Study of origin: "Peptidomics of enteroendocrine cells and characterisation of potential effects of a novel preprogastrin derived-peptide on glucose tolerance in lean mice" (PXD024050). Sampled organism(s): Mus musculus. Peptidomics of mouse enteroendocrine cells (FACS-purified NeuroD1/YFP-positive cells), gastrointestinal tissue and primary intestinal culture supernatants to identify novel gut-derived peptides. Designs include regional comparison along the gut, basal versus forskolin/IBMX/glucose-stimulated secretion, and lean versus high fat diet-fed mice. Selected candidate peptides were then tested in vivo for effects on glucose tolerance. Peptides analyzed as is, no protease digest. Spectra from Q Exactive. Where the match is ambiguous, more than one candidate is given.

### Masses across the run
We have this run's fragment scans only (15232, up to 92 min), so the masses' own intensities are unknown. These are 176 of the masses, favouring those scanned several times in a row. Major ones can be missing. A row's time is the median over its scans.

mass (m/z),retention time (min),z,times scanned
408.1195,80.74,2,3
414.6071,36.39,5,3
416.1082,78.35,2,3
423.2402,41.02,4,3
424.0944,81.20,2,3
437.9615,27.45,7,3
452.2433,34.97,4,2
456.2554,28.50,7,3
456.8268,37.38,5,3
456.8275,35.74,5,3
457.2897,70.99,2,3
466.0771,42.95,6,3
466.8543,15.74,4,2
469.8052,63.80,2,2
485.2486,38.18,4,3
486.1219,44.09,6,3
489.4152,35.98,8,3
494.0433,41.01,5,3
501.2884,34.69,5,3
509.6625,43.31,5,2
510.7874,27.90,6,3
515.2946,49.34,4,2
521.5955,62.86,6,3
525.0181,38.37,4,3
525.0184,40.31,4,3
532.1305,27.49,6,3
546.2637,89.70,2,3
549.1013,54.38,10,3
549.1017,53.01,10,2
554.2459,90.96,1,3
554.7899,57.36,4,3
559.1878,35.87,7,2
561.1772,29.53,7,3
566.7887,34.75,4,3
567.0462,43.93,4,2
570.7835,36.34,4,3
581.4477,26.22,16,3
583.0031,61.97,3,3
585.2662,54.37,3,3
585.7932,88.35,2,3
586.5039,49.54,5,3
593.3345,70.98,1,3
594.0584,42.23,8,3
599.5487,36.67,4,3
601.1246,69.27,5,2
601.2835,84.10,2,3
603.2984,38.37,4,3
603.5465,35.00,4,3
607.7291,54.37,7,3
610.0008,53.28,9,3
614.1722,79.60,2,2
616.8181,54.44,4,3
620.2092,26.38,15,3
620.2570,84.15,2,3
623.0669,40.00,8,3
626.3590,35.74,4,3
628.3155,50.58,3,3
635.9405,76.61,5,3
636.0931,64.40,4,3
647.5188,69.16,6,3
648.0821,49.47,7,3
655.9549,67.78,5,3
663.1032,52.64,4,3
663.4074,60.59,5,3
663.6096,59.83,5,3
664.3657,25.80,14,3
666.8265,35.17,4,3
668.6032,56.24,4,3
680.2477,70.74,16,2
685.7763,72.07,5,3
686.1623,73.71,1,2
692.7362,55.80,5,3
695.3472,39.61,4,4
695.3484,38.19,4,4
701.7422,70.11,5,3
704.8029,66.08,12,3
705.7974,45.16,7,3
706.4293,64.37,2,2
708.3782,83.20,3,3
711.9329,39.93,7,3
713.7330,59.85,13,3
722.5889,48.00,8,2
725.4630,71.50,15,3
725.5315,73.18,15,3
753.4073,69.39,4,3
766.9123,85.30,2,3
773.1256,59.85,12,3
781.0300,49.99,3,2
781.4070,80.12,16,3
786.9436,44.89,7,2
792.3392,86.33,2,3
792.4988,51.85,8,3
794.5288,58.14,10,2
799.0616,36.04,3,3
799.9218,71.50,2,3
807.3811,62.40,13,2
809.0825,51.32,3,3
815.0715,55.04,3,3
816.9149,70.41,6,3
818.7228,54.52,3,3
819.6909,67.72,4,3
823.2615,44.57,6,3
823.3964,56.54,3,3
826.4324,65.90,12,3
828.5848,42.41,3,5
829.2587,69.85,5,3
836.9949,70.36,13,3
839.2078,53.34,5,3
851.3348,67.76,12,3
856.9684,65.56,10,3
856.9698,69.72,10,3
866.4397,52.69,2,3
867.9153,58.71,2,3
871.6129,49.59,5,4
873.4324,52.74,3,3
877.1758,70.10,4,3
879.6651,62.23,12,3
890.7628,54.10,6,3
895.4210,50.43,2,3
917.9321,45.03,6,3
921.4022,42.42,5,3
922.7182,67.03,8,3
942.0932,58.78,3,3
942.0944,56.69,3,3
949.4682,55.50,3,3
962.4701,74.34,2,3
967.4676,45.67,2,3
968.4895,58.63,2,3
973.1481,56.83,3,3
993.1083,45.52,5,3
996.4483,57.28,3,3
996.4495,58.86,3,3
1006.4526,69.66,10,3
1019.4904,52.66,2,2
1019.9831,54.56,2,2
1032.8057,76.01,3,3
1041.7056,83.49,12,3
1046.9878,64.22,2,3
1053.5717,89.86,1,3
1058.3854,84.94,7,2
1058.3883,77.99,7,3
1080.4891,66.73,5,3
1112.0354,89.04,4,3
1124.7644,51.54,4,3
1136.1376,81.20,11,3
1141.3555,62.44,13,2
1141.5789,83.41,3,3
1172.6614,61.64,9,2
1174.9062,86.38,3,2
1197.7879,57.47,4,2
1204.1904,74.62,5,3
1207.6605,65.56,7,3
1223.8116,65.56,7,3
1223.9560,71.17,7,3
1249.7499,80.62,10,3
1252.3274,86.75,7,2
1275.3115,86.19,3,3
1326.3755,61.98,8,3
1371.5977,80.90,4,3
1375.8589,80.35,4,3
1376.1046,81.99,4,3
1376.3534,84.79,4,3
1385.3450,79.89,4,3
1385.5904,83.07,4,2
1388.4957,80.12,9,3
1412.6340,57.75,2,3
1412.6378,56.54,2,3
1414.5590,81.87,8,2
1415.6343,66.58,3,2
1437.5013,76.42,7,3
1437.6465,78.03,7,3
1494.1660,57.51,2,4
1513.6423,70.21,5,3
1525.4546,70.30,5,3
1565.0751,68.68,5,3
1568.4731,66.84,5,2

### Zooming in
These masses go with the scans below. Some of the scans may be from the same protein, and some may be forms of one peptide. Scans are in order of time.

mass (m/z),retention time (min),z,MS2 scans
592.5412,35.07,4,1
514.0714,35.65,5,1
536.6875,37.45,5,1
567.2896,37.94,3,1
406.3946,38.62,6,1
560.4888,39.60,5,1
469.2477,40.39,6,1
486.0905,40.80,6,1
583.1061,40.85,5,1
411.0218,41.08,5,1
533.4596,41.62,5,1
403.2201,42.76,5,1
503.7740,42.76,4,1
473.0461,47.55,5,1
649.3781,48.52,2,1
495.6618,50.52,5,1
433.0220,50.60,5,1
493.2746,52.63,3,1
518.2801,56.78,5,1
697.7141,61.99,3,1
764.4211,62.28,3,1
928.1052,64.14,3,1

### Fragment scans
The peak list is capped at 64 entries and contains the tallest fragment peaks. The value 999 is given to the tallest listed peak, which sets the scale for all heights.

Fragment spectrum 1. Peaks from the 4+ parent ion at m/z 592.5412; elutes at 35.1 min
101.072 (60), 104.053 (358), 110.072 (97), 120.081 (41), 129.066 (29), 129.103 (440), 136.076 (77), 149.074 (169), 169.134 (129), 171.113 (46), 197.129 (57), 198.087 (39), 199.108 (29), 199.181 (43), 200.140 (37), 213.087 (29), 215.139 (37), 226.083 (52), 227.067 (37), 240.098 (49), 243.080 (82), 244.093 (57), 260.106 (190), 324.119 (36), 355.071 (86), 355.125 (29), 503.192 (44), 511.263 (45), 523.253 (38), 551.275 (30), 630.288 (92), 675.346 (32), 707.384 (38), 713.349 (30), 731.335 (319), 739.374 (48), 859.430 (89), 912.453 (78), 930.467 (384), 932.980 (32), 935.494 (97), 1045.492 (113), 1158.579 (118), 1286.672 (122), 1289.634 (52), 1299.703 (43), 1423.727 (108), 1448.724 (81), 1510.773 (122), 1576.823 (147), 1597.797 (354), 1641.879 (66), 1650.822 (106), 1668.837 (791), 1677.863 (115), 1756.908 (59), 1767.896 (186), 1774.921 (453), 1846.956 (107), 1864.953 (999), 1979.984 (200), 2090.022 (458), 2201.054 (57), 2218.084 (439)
Rank 1: MQQDPVASSHKIDAKTYREY - very high, 99%
From: Glutathione S-transferase omega-1 (Gsto1, O09131)
Marked peaks:
630.288: y4
731.335: y5
859.430: y6
930.467: y7
1045.492: y8
523.253: y8^2
1158.579: y9
1286.672: y10
1423.727: y11
1510.773: y12
1597.797: y13
1668.837: y14
1767.896: y15
1864.953: y16
932.980: y16^2
1979.984: y17
260.106: b2
503.192: b4
912.453: y7-H2O
1650.822: y14-H2O
1846.956: y16-H2O
2090.022: y18-H2O
2218.084: y19-H2O
243.080: b2-NH3
169.134: int PV-CO
171.113: int VA
197.129: int PV
200.140: int AK
213.087: int DP
244.093: int QD
101.072: imm Q
104.053: imm M
110.072: imm H
136.076: imm Y

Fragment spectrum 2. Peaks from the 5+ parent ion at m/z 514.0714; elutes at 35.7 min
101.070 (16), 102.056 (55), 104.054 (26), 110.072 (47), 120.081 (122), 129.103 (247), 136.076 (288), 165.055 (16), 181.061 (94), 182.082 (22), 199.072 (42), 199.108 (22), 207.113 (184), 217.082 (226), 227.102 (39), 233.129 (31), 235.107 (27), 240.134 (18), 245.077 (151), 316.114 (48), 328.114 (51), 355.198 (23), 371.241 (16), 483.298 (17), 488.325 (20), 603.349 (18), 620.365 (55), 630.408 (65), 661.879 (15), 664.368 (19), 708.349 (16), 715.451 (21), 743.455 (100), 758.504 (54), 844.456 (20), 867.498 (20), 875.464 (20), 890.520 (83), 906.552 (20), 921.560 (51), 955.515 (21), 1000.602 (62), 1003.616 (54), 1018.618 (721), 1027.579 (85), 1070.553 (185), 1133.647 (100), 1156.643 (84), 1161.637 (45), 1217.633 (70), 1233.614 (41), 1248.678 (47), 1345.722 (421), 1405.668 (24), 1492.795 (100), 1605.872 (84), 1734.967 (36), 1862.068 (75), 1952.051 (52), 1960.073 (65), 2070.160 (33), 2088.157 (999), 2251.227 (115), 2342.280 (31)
Rank 1: DEAYPEKKLFPDDPYKKARQK - very high, 99%
From: Glutathione S-transferase omega-1 (Gsto1, O09131)
Marked peaks:
630.408: y5
758.504: y6
921.560: y7
1018.618: y8
1133.647: y9
1248.678: y10
1345.722: y11
1492.795: y12
1605.872: y13
867.498: y14^2
1862.068: y15
664.368: y16^3
2088.157: y17
2251.227: y18
1161.637: y19^2
245.077: b2
316.114: b3
129.103: y1-H2O
371.241: y6-NH3^2
2070.160: y17-H2O
1217.633: y20-NH3^2
708.349: b12-H2O^2
217.082: a2
199.108: int PE-CO
207.113: int AY-CO
227.102: int PE
235.107: int AY
328.114: int PDD
355.198: int PEK
101.070: imm Q
102.056: imm E
120.081: imm F
136.076: imm Y

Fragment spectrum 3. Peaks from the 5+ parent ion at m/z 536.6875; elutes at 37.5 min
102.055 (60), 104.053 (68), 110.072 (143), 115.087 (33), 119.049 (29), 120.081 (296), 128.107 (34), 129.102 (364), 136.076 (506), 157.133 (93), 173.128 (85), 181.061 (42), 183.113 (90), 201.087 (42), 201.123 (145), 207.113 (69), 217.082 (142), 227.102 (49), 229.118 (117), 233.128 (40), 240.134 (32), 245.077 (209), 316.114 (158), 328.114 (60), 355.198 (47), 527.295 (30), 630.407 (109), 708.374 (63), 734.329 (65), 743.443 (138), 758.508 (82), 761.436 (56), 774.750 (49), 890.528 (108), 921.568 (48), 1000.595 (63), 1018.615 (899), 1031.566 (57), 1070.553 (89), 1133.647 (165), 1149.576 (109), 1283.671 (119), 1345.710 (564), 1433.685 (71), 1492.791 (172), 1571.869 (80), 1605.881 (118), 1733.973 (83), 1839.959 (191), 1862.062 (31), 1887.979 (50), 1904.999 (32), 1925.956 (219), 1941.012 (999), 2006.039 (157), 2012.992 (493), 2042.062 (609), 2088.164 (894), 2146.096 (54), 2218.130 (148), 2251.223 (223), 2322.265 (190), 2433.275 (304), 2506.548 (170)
Against scan 2, this peptide measures about 113.08 Da heavier. The peaks in common include scan 2's y8, y9, y11, y12, y13, y15, y17 and y18.
Rank 1: LDEAYPEKKLFPDDPYKKARQK - very high, 99%
From: Glutathione S-transferase omega-1 (Gsto1, O09131)
Marked peaks:
630.407: y5
758.508: y6
921.568: y7
1018.615: y8
1133.647: y9
1345.710: y11
1492.791: y12
1605.881: y13
1733.973: y14
1862.062: y15
2088.164: y17
2251.223: y18
2322.265: y19
774.750: y19^3
1283.671: y21^2
229.118: b2
129.102: y1-H2O
2433.275: y20-H2O
201.123: a2
201.087: int EA
217.082: int DE-CO
227.102: int PE
245.077: int DE
316.114: int DEA
328.114: int PDD
355.198: int PEK
743.443: int PEKKLF
102.055: imm E
120.081: imm F
136.076: imm Y

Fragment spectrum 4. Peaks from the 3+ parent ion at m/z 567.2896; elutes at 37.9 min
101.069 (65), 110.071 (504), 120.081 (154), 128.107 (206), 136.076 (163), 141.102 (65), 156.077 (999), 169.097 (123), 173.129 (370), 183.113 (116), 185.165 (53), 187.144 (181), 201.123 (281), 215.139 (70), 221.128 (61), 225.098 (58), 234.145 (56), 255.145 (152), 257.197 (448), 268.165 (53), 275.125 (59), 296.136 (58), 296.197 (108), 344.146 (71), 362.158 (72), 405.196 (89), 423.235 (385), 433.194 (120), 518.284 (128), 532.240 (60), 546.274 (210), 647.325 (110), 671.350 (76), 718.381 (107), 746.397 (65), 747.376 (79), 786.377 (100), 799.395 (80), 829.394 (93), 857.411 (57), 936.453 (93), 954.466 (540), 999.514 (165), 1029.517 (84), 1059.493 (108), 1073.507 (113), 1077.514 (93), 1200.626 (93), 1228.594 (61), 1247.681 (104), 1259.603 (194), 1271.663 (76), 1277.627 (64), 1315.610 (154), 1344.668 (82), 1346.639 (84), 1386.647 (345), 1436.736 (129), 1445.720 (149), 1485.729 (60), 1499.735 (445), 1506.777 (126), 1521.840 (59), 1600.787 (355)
Rank 1: VTLASHHPADFTPAVH - very high, 99%
From: Hemoglobin subunit alpha (Hba, P01942) (or a close relative)
Marked peaks:
156.077: y1
255.145: y2
423.235: y4
671.350: y6
786.377: y7
857.411: y8
954.466: y9
1228.594: y11
1315.610: y12
1386.647: y13
1499.735: y14
1600.787: y15
201.123: b2
746.397: b7
1029.517: b10
1277.627: b12
1445.720: b14
936.453: y9-H2O
1073.507: y10-H2O
183.113: b2-H2O
296.197: b3-H2O
1259.603: b12-H2O
173.129: a2
141.102: int PA-CO
169.097: int PA
187.144: int TL-CO
215.139: int TL
225.098: int SH
268.165: int PAV
275.125: int HH
296.136: int ASH
344.146: int SHH-H2O
362.158: int SHH
433.194: int ASHH
532.240: int PADFT
110.071: imm H
120.081: imm F

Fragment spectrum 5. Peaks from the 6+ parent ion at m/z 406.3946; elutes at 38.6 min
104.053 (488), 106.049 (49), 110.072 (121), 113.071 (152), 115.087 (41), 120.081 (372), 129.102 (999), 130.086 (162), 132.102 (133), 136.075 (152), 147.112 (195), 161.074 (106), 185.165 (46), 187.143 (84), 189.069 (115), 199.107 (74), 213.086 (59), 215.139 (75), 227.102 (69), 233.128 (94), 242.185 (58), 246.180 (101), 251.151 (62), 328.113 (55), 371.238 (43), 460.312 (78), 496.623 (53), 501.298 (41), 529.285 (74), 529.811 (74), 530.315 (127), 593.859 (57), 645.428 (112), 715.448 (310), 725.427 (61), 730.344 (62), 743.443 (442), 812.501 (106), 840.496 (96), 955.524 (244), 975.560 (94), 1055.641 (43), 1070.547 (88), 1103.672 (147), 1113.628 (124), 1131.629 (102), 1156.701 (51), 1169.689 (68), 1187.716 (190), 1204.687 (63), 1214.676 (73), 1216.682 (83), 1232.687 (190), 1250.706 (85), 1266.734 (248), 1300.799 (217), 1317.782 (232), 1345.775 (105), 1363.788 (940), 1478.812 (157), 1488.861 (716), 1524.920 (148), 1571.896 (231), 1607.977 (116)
Rank 1: PEKKLFPDDPYKKARQKMTL - high, 90%
From: Glutathione S-transferase omega-1 (Gsto1, O09131)
Marked peaks:
132.102: y1
1103.672: y9
1266.734: y10
1363.788: y11
1478.812: y12
227.102: b2
743.443: b6
840.496: b7
955.524: b8
1070.547: b9
215.139: y2-H2O
1345.775: y11-H2O
725.427: b6-H2O
199.107: a2
715.448: a6
812.501: a7
328.113: int PDD
104.053: imm M
120.081: imm F
136.075: imm Y

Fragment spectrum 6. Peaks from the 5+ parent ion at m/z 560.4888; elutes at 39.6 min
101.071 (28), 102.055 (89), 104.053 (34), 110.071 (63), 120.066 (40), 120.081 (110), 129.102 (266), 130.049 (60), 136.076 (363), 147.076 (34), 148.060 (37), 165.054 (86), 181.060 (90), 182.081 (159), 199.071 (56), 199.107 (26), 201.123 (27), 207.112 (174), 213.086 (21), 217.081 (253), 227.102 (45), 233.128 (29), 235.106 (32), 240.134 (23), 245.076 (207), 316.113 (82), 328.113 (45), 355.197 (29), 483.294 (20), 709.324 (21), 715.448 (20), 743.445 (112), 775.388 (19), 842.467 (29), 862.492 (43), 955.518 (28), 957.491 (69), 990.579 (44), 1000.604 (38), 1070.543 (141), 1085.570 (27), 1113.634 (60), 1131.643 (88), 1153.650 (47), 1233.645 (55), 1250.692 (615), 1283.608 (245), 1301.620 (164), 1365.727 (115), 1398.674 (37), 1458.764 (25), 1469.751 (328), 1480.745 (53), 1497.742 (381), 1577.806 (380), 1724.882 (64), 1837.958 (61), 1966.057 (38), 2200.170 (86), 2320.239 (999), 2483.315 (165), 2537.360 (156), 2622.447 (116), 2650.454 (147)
Against scan 2, this peptide measures about 232.09 Da heavier. Recurring here: that scan's b2 and b3. Moved by the same mass: that scan's y5 to 862.492 (y7 here), y6 to 990.579 (y8 here), y7 to 1153.650 (y9 here), y8 to 1250.692 (y10 here), y9 to 1365.727 (y11 here).
Rank 1: DEAYPEKKLFPDDPYKKARQKMT - very high, 99%
From: Glutathione S-transferase omega-1 (Gsto1, O09131)
Marked peaks:
120.066: y1
862.492: y7
990.579: y8
1153.650: y9
1250.692: y10
1365.727: y11
1480.745: y12
1577.806: y13
1724.882: y14
1837.958: y15
1966.057: y16
2320.239: y19
2483.315: y20
245.076: b2
316.113: b3
102.055: y1-H2O
1233.645: y20-NH3^2
1301.620: b11-NH3
217.081: a2
199.107: int PE-CO
207.112: int AY-CO
213.086: int PD
227.102: int PE
235.106: int AY
328.113: int PDD
355.197: int PEK
483.294: int PEKK
743.445: int PEKKLF
101.071: imm Q
104.053: imm M
120.081: imm F
136.076: imm Y

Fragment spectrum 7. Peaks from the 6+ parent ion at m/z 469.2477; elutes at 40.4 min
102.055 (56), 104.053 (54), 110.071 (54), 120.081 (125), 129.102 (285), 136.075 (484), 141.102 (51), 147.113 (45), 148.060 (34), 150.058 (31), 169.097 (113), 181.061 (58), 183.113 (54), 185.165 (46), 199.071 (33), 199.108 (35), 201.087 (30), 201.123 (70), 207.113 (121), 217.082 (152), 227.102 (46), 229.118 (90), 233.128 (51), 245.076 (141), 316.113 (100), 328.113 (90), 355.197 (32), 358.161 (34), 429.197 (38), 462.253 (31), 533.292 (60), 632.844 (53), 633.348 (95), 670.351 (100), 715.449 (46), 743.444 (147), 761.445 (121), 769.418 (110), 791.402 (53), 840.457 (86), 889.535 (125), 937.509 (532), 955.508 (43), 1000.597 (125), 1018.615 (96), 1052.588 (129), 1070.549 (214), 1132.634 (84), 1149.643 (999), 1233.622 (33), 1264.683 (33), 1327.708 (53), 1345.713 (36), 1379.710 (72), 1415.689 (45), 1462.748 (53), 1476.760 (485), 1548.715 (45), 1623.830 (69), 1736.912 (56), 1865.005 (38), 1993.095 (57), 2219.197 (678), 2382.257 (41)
Compared with scan 3, this peptide measures about 131.04 Da heavier. Shared peaks include that scan's b2. Shifted by that mass: that scan's y5 to 761.445 (y6 here), y6 to 889.535 (y7 here), y8 to 1149.643 (y9 here), y9 to 1264.683 (y10 here), y11 to 1476.760 (y12 here).
Rank 1: LDEAYPEKKLFPDDPYKKARQKM - very high, 99%
From: Glutathione S-transferase omega-1 (Gsto1, O09131)
Marked peaks:
150.058: y1
633.348: y5
761.445: y6
889.535: y7
1149.643: y9
1264.683: y10
632.844: y10^2
1379.710: y11
1476.760: y12
1623.830: y13
1736.912: y14
1865.005: y15
1993.095: y16
2219.197: y18
2382.257: y19
229.118: b2
358.161: b3
429.197: b4
1132.634: y9-NH3
201.123: a2
199.108: int PE-CO
201.087: int EA
217.082: int DE-CO
227.102: int PE
245.076: int DE
316.113: int DEA
328.113: int PDD
355.197: int PEK
743.444: int PEKKLF
102.055: imm E
104.053: imm M
120.081: imm F
136.075: imm Y

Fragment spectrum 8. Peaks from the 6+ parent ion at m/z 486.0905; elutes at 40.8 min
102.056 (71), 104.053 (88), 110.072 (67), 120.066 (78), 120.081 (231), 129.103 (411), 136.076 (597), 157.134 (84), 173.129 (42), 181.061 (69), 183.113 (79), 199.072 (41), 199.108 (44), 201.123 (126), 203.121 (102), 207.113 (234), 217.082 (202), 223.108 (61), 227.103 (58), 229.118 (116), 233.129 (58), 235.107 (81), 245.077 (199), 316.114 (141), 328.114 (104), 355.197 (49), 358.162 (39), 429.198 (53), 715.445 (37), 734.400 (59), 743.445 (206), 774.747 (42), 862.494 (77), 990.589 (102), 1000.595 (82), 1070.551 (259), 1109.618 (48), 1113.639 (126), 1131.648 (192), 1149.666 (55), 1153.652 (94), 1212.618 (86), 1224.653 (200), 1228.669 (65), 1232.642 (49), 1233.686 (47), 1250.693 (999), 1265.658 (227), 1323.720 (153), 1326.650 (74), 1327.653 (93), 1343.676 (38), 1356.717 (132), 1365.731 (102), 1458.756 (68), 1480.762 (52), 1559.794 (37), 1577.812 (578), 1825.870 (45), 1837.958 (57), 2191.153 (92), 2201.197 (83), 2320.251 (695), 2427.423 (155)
Against scan 7, this peptide measures about 101.06 Da heavier. Recurring here: that scan's b2, b3 and b4. Moved by the same mass: that scan's y5 to 734.400 (y6 here), y6 to 862.494 (y7 here), y7 to 990.589 (y8 here), y10 to 1365.731 (y11 here), y11 to 1480.762 (y12 here).
Rank 1: LDEAYPEKKLFPDDPYKKARQKMT - very high, 99%
From: Glutathione S-transferase omega-1 (Gsto1, O09131)
Marked peaks:
120.066: y1
734.400: y6
862.494: y7
990.589: y8
1153.652: y9
1365.731: y11
1480.762: y12
1577.812: y13
1837.958: y15
2320.251: y19
229.118: b2
358.162: b3
429.198: b4
102.056: y1-H2O
1233.686: y10-NH3
1559.794: y13-H2O
201.123: a2
199.108: int PE-CO
207.113: int AY-CO
217.082: int DE-CO
227.103: int PE
235.107: int AY
245.077: int DE
316.114: int DEA
328.114: int PDD
355.197: int PEK
743.445: int PEKKLF
104.053: imm M
120.081: imm F
136.076: imm Y

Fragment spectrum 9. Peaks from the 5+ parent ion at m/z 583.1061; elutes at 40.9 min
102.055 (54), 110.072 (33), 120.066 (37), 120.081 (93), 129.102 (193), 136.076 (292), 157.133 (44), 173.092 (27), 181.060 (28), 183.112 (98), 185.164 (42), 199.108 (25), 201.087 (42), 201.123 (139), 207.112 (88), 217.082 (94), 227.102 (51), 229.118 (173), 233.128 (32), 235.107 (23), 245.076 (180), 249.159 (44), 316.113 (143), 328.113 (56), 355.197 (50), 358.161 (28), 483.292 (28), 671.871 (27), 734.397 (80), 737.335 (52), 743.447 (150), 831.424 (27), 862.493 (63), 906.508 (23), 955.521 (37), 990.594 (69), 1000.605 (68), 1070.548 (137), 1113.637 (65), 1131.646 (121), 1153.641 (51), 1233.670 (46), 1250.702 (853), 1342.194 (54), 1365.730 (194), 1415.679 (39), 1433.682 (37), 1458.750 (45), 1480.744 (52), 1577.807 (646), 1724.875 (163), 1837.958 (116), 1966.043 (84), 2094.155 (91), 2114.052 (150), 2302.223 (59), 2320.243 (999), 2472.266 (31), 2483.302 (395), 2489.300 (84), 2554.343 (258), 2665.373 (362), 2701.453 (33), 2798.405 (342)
The same neutral mass as scan 8, at another charge and at about the same time. Shared peaks include that scan's y7, y8, y9, y11, y12, y13, y15 and y19.
Rank 1: LDEAYPEKKLFPDDPYKKARQKMT - very high, 99%
From: Glutathione S-transferase omega-1 (Gsto1, O09131)
Marked peaks:
120.066: y1
734.397: y6
862.493: y7
990.594: y8
1153.641: y9
1250.702: y10
1365.730: y11
1480.744: y12
1577.807: y13
1724.875: y14
1837.958: y15
1966.043: y16
2094.155: y17
2320.243: y19
2483.302: y20
2554.343: y21
1342.194: y22^2
2798.405: y23
229.118: b2
358.161: b3
102.055: y1-H2O
1233.670: y10-NH3
2302.223: y19-H2O
2665.373: y22-H2O
201.123: a2
173.092: int EA-CO
199.108: int PE-CO
201.087: int EA
207.112: int AY-CO
217.082: int DE-CO
227.102: int PE
235.107: int AY
245.076: int DE
316.113: int DEA
328.113: int PDD
355.197: int PEK
483.292: int PEKK
743.447: int PEKKLF
120.081: imm F
136.076: imm Y

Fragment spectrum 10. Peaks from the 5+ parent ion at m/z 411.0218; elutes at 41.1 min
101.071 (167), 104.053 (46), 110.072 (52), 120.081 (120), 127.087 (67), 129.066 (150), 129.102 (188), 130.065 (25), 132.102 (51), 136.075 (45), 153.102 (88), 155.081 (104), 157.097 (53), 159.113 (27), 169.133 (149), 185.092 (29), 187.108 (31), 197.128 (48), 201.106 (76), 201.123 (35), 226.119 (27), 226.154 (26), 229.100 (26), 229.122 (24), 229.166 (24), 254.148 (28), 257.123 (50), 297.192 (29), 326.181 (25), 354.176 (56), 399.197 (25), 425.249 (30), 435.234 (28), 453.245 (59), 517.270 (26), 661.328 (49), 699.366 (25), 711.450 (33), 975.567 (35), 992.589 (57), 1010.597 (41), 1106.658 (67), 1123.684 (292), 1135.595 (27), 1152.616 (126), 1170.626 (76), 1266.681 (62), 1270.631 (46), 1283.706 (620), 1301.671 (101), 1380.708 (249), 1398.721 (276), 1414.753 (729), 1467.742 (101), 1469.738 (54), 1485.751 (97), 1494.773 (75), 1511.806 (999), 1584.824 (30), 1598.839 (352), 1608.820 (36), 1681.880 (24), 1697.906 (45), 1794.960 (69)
Rank 1: GAAGPVSPMC(cam)PGRIRHFKI - very high, 99%
From: Alpha-2-HS-glycoprotein (Ahsg, P29699)
Marked peaks:
132.102: y1
1123.684: y9
1283.706: y10
1414.753: y11
1511.806: y12
1598.839: y13
1697.906: y14
1794.960: y15
129.066: b2
257.123: b4
354.176: b5
453.245: b6
1106.658: y9-NH3
1266.681: y10-NH3
699.366: y11-NH3^2
1494.773: y12-NH3
435.234: b6-H2O
101.071: a2
326.181: a5
425.249: a6
127.087: int GP-CO
155.081: int GP
157.097: int SP-CO
159.113: int VS-CO
169.133: int PV-CO
185.092: int SP
187.108: int VS
197.128: int PV
201.106: int PM-CO
226.119: int AGP
229.100: int PM
254.148: int GPV
104.053: imm M
110.072: imm H
120.081: imm F

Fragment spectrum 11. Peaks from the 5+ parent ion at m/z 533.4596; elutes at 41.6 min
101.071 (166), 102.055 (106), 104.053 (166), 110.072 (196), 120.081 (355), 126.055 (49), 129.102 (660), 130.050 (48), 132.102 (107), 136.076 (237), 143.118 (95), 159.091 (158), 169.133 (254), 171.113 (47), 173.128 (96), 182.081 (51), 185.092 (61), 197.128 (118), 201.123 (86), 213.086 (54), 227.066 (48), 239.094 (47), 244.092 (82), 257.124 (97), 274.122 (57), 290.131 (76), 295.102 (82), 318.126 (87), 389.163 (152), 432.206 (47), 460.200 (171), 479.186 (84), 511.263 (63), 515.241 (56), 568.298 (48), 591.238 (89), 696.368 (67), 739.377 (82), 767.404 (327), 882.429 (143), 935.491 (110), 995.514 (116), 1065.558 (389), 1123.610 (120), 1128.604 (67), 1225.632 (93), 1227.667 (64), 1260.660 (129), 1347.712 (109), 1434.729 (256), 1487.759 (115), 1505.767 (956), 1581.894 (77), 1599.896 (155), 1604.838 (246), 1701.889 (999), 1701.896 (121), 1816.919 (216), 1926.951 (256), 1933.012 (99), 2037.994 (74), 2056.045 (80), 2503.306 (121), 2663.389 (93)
Rank 1: WMAAMQQDPVASSHKIDAKTYRE - very high, 99%
From: Glutathione S-transferase omega-1 (Gsto1, O09131)
Marked peaks:
696.368: y5
767.404: y6
882.429: y7
995.514: y8
1123.610: y9
1260.660: y10
1434.729: y12
1505.767: y13
1604.838: y14
1701.889: y15
1816.919: y16
318.126: b2
389.163: b3
460.200: b4
591.238: b5
130.050: y1-H2O
1487.759: y13-H2O
1926.951: y17-H2O
290.131: a2
432.206: a4
143.118: int VA-CO
169.133: int PV-CO
171.113: int VA
185.092: int DP-CO
197.128: int PV
213.086: int DP
244.092: int QD
257.124: int QQ
274.122: int MAA
101.071: imm Q
102.055: imm E
104.053: imm M
110.072: imm H
136.076: imm Y
159.091: imm W

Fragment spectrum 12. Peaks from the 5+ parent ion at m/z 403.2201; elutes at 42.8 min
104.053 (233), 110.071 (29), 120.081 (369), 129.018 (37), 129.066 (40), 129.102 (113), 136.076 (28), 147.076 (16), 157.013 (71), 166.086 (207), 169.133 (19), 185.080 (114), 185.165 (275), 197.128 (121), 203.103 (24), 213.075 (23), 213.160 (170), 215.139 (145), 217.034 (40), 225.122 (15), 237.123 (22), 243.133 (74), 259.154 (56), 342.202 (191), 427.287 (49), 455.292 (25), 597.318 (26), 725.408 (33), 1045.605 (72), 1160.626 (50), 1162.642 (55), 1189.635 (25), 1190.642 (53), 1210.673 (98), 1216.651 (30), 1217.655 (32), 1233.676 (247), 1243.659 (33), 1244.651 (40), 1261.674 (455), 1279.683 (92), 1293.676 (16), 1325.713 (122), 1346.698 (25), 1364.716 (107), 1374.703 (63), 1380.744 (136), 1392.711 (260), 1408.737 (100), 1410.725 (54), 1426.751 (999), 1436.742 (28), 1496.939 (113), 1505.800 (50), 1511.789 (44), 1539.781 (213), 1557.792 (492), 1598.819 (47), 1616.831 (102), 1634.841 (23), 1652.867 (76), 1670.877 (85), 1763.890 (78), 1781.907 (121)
Rank 1: VIEIMTDRGSGKKRGFAF - very high, 99%
From: Heterogeneous nuclear ribonucleoprotein A1 (Hnrnpa1, P49312)
Marked peaks:
166.086: y1
237.123: y2
597.318: y5
725.408: y6
1210.673: y11
1325.713: y12
1426.751: y13
1557.792: y14
1670.877: y15
213.160: b2
342.202: b3
1408.737: y13-H2O
1539.781: y14-H2O
1652.867: y15-H2O
1781.907: y16-H2O
185.165: a2
215.139: int IE-CO
225.122: int IE-H2O
243.133: int IE
104.053: imm M
120.081: imm F

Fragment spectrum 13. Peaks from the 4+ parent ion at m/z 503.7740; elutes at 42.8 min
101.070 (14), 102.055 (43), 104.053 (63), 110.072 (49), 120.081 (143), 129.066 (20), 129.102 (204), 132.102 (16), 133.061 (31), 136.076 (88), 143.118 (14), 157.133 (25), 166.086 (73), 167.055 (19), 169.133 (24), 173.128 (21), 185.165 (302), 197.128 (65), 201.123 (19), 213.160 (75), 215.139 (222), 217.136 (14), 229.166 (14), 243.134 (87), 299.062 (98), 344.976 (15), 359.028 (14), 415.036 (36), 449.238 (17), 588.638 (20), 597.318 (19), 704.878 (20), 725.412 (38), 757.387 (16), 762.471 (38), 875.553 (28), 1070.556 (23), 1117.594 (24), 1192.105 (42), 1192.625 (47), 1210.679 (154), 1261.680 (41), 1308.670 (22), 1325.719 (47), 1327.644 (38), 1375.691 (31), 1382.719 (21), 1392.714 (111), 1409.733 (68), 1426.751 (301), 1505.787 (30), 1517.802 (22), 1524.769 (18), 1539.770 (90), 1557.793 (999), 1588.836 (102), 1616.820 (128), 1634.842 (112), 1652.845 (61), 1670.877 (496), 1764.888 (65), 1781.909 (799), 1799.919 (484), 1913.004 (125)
The same neutral mass as scan 12, at another charge and at about the same time. Recurring here: that scan's b2, y1, y5, y6, y11, y13, y14 and y15.
Rank 1: VIEIMTDRGSGKKRGFAF - very high, 99%
From: Heterogeneous nuclear ribonucleoprotein A1 (Hnrnpa1, P49312)
Marked peaks:
166.086: y1
597.318: y5
725.412: y6
1210.679: y11
1426.751: y13
1557.793: y14
1670.877: y15
1799.919: y16
1913.004: y17
213.160: b2
1308.670: y12-NH3
1409.733: y13-NH3
704.878: y13-H2O^2
1539.770: y14-H2O
1781.909: y16-H2O
185.165: a2
215.139: int IE-CO
243.134: int IE
102.055: imm E
104.053: imm M
120.081: imm F

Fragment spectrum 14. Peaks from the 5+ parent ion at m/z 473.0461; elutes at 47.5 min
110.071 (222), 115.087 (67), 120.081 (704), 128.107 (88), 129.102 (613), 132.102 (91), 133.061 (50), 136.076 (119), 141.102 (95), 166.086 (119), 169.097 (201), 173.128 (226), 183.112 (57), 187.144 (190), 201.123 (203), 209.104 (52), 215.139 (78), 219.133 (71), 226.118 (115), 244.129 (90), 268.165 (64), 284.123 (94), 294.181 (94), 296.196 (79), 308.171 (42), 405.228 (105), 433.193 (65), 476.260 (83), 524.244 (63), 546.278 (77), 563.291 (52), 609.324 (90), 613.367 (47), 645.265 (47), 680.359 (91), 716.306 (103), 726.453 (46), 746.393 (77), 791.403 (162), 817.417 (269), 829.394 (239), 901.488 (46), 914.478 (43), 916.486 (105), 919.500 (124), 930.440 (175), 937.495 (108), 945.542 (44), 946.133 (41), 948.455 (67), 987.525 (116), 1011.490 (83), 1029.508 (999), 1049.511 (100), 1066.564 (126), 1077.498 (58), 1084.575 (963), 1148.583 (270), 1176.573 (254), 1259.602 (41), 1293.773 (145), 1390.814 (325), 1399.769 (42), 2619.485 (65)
Compared with scan 4, the neutral mass is about 661.35 Da heavier. The peaks in common include that scan's b2, b7 and b10. Moved by the same mass: scan 4's y1 to 817.417 (y7 here), y2 to 916.486 (y8 here), y4 to 1084.575 (y10 here).
Rank 1: VTLASHHPADFTPAVHASLDKF - very high, 99%
From: Hemoglobin subunit alpha (Hba, P01942) (or a close relative)
Marked peaks:
166.086: y1
294.181: y2
680.359: y6
817.417: y7
916.486: y8
987.525: y9
1084.575: y10
201.123: b2
746.393: b7
914.478: b9
1029.508: b10
1176.573: b11
1066.564: y10-H2O
183.112: b2-H2O
296.196: b3-H2O
1011.490: b10-H2O
1259.602: b12-H2O
173.128: a2
1148.583: a11
141.102: int PA-CO
169.097: int PA
187.144: int TL-CO
209.104: int HA
215.139: int TL
244.129: int DK
268.165: int PAV
284.123: int PAD
308.171: int AVH
433.193: int ASHH
476.260: int PAVHA
563.291: int PAVHAS
110.071: imm H
120.081: imm F

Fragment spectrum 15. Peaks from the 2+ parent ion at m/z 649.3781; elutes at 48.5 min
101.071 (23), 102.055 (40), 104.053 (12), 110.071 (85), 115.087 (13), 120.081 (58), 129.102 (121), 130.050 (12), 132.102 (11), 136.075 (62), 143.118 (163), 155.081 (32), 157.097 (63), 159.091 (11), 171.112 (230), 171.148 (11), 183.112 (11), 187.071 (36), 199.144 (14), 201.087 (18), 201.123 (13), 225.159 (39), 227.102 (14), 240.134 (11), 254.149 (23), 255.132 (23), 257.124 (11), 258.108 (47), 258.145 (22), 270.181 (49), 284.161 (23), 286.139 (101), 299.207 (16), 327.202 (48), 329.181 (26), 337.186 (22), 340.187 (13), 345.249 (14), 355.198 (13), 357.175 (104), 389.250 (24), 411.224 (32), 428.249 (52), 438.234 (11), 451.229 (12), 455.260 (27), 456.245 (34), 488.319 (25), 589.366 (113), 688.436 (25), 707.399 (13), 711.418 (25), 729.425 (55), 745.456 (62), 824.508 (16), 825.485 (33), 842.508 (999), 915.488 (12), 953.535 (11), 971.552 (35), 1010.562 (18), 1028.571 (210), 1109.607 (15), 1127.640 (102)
Rank 1: AVVGEPGVTVTRL - very high, 99%
From: Transketolase (Tkt, P40142)
Marked peaks:
132.102: y1
389.250: y3
488.319: y4
589.366: y5
688.436: y6
745.456: y7
842.508: y8
971.552: y9
1028.571: y10
1127.640: y11
171.112: b2
270.181: b3
327.202: b4
456.245: b5
825.485: y8-NH3
953.535: y9-H2O
438.234: b5-H2O
143.118: a2
299.207: a4
428.249: a5
129.102: int VG-CO
155.081: int PG
157.097: int VG
171.148: int VV-CO
183.112: int VT-H2O
187.071: int GE
199.144: int VV
201.123: int VT
227.102: int EP
240.134: int GVT-H2O
254.149: int PGV
258.145: int GVT
286.139: int VGE
355.198: int PGVT
102.055: imm E

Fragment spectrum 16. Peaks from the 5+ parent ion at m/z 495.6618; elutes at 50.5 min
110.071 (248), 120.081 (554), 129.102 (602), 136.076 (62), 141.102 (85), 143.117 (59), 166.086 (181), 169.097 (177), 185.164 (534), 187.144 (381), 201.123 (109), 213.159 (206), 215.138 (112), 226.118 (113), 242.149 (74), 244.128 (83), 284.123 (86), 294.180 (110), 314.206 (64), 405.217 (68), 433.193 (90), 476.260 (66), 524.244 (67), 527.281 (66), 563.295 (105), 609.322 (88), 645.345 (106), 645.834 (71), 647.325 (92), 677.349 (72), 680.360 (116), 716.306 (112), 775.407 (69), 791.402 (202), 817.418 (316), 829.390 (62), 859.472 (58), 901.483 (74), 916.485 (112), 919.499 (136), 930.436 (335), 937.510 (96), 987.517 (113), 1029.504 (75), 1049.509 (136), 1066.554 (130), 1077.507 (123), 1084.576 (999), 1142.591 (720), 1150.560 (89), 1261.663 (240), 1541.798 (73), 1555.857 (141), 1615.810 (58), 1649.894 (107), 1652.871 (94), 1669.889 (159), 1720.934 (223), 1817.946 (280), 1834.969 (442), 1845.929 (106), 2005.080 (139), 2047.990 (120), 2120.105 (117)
Against scan 14, the neutral mass is about 113.08 Da heavier. The peaks in common include scan 14's y1, y2, y6, y7, y8, y9 and y10. Shifted by that mass: that scan's b2 to 314.206 (b3 here), b7 to 859.472 (b8 here), b10 to 1142.591 (b11 here).
Rank 1: LVTLASHHPADFTPAVHASLDKF - very high, 99%
From: Hemoglobin subunit alpha (Hba, P01942) (or a close relative)
Marked peaks:
166.086: y1
294.180: y2
609.322: y5
680.360: y6
817.418: y7
916.485: y8
987.517: y9
1084.576: y10
1615.810: y15
2047.990: y19
213.159: b2
314.206: b3
859.472: b8
1142.591: b11
185.164: a2
141.102: int PA-CO
169.097: int PA
187.144: int TL-CO
201.123: int VT
215.138: int TL
244.128: int DK
284.123: int PAD
433.193: int ASHH
476.260: int PAVHA
563.295: int PAVHAS
110.071: imm H
120.081: imm F

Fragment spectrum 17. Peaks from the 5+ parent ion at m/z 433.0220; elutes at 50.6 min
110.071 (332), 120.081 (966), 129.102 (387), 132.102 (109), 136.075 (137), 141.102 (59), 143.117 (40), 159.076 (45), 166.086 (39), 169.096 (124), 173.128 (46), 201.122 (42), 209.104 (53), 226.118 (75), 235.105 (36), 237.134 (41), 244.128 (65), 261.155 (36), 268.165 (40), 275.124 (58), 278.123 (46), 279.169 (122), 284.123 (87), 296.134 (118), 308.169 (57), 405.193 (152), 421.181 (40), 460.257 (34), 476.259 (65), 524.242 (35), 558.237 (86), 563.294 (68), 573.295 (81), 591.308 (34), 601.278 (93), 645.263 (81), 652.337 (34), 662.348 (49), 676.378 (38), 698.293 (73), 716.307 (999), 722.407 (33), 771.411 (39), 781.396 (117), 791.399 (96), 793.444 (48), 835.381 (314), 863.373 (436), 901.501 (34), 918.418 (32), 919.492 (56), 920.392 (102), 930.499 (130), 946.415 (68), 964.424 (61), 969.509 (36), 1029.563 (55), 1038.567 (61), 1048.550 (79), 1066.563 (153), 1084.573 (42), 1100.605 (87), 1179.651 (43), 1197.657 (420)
Rank 1: ASHHPADFTPAVHASLDKFL - low, 50% / ASHHPADFTPAVHASLDKFI - low, 50%
From: Hemoglobin subunit alpha (Hba, P01942) (or a close relative)
Marked peaks (top candidate):
132.102: y1
279.169: y2
722.407: y6
793.444: y7
930.499: y8
1029.563: y9
1100.605: y10
1197.657: y11
159.076: b2
296.134: b3
601.278: b6
716.307: b7
863.373: b8
964.424: b9
1179.651: y11-H2O
278.123: b3-H2O
698.293: b7-H2O
946.415: b9-H2O
835.381: a8
141.102: int PA-CO
169.096: int PA
173.128: int SL-CO
201.122: int SL
209.104: int HA
237.134: int VH
244.128: int DK
268.165: int PAV
275.124: int HH
284.123: int PAD
308.169: int AVH
421.181: int HPAD
476.259: int PAVHA
563.294: int PAVHAS
110.071: imm H
120.081: imm F

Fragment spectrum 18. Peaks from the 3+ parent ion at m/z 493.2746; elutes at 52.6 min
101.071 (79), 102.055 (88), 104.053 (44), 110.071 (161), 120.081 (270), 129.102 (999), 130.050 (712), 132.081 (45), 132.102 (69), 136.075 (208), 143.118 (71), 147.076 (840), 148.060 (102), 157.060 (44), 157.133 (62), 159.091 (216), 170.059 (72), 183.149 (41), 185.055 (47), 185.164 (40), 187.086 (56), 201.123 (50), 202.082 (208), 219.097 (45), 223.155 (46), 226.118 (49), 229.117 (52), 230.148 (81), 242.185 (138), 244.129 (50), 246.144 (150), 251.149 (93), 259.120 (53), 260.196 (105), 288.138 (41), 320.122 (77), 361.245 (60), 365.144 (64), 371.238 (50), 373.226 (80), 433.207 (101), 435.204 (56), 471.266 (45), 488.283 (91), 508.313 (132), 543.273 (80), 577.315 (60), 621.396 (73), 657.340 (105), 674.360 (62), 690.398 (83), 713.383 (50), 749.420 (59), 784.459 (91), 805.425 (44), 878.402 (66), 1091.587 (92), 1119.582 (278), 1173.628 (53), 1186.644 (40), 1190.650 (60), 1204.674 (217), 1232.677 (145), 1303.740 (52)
Rank 1: LKMFGIDKDAIVQ - very high, 98%
From: Transketolase (Tkt, P40142)
Marked peaks:
147.076: y1
246.144: y2
242.185: b2
373.226: b3
577.315: b5
690.398: b6
805.425: b7
1119.582: b10
1232.677: b11
130.050: y1-NH3
229.117: y2-NH3
1091.587: a10
1204.674: a11
433.207: int FGID
101.071: imm Q
104.053: imm M
120.081: imm F

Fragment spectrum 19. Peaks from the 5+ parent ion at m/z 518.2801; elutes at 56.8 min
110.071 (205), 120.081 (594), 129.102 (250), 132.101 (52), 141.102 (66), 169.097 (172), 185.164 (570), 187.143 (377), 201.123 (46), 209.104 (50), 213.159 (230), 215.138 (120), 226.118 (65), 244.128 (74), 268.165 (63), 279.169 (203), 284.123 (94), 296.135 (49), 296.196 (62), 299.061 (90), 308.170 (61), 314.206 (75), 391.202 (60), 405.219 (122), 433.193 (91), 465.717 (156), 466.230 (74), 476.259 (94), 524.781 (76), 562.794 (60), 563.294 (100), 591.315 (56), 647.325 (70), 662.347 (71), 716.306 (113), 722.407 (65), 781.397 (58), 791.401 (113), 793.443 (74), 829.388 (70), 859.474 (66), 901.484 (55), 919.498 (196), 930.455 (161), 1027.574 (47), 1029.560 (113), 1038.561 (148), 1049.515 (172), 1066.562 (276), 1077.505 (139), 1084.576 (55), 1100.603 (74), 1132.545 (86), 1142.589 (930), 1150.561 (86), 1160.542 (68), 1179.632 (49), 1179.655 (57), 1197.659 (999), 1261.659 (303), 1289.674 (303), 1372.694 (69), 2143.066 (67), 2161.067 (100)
Rank 1: LVTLASHHPADFTPAVHASLDKFL - low, 50% / LVTLASHHPADFTPAVHASLDKFI - low, 50%
From: Hemoglobin subunit alpha (Hba, P01942) (or a close relative)
Marked peaks (top candidate):
132.101: y1
279.169: y2
793.443: y7
1029.560: y9
1100.603: y10
1197.659: y11
2161.067: y20
213.159: b2
314.206: b3
859.474: b8
1027.574: b10
1142.589: b11
1179.655: y11-H2O
2143.066: y20-H2O
296.196: b3-H2O
562.794: b11-H2O^2
1372.694: b13-H2O
185.164: a2
141.102: int PA-CO
169.097: int PA
187.143: int TL-CO
201.123: int VT
209.104: int HA
215.138: int TL
244.128: int DK
268.165: int PAV
284.123: int PAD
296.135: int ASH
308.170: int AVH
405.219: int PAVH
433.193: int ASHH
476.259: int PAVHA
563.294: int PAVHAS
110.071: imm H
120.081: imm F

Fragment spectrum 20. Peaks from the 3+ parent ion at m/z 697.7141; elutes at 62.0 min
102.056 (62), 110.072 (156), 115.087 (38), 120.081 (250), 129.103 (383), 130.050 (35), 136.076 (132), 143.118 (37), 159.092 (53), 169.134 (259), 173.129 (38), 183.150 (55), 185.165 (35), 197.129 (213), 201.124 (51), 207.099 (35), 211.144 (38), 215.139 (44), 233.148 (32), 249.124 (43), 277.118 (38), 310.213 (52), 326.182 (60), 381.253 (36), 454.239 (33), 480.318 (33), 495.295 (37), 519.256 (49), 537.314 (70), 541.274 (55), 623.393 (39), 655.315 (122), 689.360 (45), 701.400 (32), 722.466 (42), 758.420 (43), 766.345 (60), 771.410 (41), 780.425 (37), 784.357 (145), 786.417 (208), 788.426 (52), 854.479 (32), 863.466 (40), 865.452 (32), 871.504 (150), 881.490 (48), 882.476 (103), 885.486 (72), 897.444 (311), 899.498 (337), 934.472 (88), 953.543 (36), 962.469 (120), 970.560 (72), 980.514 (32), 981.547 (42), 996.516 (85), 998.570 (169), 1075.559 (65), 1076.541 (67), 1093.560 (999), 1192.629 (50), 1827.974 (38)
Rank 1: FEKNPLGLVPVLENSQGHL - very high, 99%
From: Glutathione S-transferase omega-1 (Gsto1, O09131)
Marked peaks:
326.182: y3
454.239: y4
541.274: y5
655.315: y6
784.357: y7
897.444: y8
996.516: y9
1093.560: y10
1192.629: y11
277.118: b2
519.256: b4
786.417: b7
899.498: b8
998.570: b9
980.514: b18^2
766.345: y7-H2O
1075.559: y10-H2O
1076.541: y10-NH3
881.490: b8-H2O
882.476: b8-NH3
981.547: b9-NH3
249.124: a2
758.420: a7
871.504: a8
169.134: int VP-CO
183.150: int PL-CO
197.129: int VP
211.144: int PL
310.213: int LVP
480.318: int PLGLV
102.056: imm E
110.072: imm H
120.081: imm F

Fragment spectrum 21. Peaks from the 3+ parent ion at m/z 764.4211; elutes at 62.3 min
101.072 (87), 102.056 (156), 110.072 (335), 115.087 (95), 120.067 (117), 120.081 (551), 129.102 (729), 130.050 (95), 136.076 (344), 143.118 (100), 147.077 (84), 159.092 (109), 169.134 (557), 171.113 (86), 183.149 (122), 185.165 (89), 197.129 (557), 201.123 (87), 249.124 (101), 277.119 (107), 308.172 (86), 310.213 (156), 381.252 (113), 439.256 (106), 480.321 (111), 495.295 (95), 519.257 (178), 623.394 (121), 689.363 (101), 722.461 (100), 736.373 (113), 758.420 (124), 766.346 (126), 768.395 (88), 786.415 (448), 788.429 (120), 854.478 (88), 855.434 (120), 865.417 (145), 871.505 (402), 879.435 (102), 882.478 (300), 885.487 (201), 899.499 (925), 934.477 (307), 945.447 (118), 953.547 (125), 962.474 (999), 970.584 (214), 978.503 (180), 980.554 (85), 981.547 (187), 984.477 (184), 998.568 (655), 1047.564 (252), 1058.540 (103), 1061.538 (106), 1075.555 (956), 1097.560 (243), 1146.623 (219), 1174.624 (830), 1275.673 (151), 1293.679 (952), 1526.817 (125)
Relative to scan 20, the neutral mass is about 200.12 Da heavier. Recurring here: that scan's b2, b4, b7, b8 and b9. Shifted by that mass: scan 20's y6 to 855.434 (y8 here), y7 to 984.477 (y9 here), y8 to 1097.560 (y10 here), y10 to 1293.679 (y12 here).
Rank 1: FEKNPLGLVPVLENSQGHLVT - high, 90%
From: Glutathione S-transferase omega-1 (Gsto1, O09131)
Marked peaks:
120.067: y1
855.434: y8
984.477: y9
1097.560: y10
1293.679: y12
277.119: b2
519.257: b4
786.415: b7
899.499: b8
998.568: b9
102.056: y1-H2O
201.123: y2-H2O
1275.673: y12-H2O
882.478: b8-NH3
980.554: b9-H2O
981.547: b9-NH3
249.124: a2
871.505: a8
758.420: precursor-H2O^3
308.172: int GHL
310.213: int LVP
381.252: int PLGL
439.256: int PVLE
480.321: int PLGLV
101.072: imm Q
110.072: imm H
120.081: imm F

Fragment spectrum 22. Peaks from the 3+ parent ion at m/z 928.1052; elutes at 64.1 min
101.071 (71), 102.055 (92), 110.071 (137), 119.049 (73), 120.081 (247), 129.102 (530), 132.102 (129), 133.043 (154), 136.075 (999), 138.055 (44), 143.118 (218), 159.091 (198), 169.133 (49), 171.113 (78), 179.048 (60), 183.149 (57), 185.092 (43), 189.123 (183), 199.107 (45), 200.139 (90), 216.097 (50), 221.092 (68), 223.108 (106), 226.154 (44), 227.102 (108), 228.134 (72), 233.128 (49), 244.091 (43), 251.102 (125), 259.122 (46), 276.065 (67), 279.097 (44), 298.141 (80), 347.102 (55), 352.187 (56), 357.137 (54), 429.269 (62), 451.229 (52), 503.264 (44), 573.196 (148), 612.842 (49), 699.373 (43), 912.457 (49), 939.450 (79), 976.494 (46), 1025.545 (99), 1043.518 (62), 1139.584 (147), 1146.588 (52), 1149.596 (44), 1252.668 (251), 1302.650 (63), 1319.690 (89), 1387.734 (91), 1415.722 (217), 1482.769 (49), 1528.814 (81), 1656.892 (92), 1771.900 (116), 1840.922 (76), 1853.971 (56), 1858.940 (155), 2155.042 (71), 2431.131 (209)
Rank 1: AKTYREYLNLYLQDSPEAC(cam)DYGL - very high, 99%
From: Glutathione S-transferase omega-1 (Gsto1, O09131)
Marked peaks:
132.102: y1
189.123: y2
352.187: y3
200.139: b2
912.457: b7
1025.545: b8
1139.584: b9
1252.668: b10
1415.722: b11
1528.814: b12
1771.900: b14
1858.940: b15
2431.131: b20
171.113: y2-H2O
1840.922: b15-H2O
1387.734: a11
185.092: int SP
199.107: int PE-CO
216.097: int QD-CO
221.092: int YG
227.102: int PE
228.134: int LN
244.091: int QD
251.102: int DY-CO
276.065: int C(cam)D
279.097: int DY
298.141: int PEA
347.102: int AC(cam)D
573.196: int PEAC(cam)D
101.071: imm Q
102.055: imm E
133.043: imm C(cam)
136.075: imm Y

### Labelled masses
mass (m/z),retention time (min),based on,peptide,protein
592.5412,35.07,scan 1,MQQDPVASSHKIDAKTYREY,Gsto1
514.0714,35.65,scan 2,DEAYPEKKLFPDDPYKKARQK,Gsto1
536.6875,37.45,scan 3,LDEAYPEKKLFPDDPYKKARQK,Gsto1
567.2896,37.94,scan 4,VTLASHHPADFTPAVH,Hba (or a close relative)
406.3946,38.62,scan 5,PEKKLFPDDPYKKARQKMTL,Gsto1
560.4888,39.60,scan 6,DEAYPEKKLFPDDPYKKARQKMT,Gsto1
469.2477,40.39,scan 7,LDEAYPEKKLFPDDPYKKARQKM,Gsto1
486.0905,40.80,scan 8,LDEAYPEKKLFPDDPYKKARQKMT,Gsto1
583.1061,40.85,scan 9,LDEAYPEKKLFPDDPYKKARQKMT,Gsto1
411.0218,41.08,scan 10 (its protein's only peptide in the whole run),GAAGPVSPMC(cam)PGRIRHFKI,Ahsg (rests on one peptide)
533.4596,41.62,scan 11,WMAAMQQDPVASSHKIDAKTYRE,Gsto1
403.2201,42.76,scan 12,VIEIMTDRGSGKKRGFAF,Hnrnpa1
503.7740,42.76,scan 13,VIEIMTDRGSGKKRGFAF,Hnrnpa1
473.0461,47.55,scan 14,VTLASHHPADFTPAVHASLDKF,Hba (or a close relative)
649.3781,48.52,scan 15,AVVGEPGVTVTRL,Tkt
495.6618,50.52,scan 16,LVTLASHHPADFTPAVHASLDKF,Hba (or a close relative)
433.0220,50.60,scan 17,ASHHPADFTPAVHASLDKFL (I or L uncertain),Hba (or a close relative)
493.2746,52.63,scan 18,LKMFGIDKDAIVQ,Tkt
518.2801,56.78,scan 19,LVTLASHHPADFTPAVHASLDKFL (I or L uncertain),Hba (or a close relative)
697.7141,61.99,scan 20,FEKNPLGLVPVLENSQGHL,Gsto1
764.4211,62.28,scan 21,FEKNPLGLVPVLENSQGHLVT,Gsto1
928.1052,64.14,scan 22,AKTYREYLNLYLQDSPEAC(cam)DYGL,Gsto1

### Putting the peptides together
- Scans 1, 2, 3, 5, 6, 7, 8, 9, 11, 20, 21 and 22: 11 peptides of Glutathione S-transferase omega-1 (Gsto1, O09131). These scans cover residues 64-84, 93-117 and 201-240 of its 240 residues.
- Scans 4, 14, 16, 17 and 19: 5 peptides of Hemoglobin subunit alpha (Hba, P01942). These scans cover residues 107-130 of its 142 residues.
- Scans 15 and 18: 2 peptides of Transketolase (Tkt, P40142). These scans cover residues 575-587 and 602-614 of its 623 residues.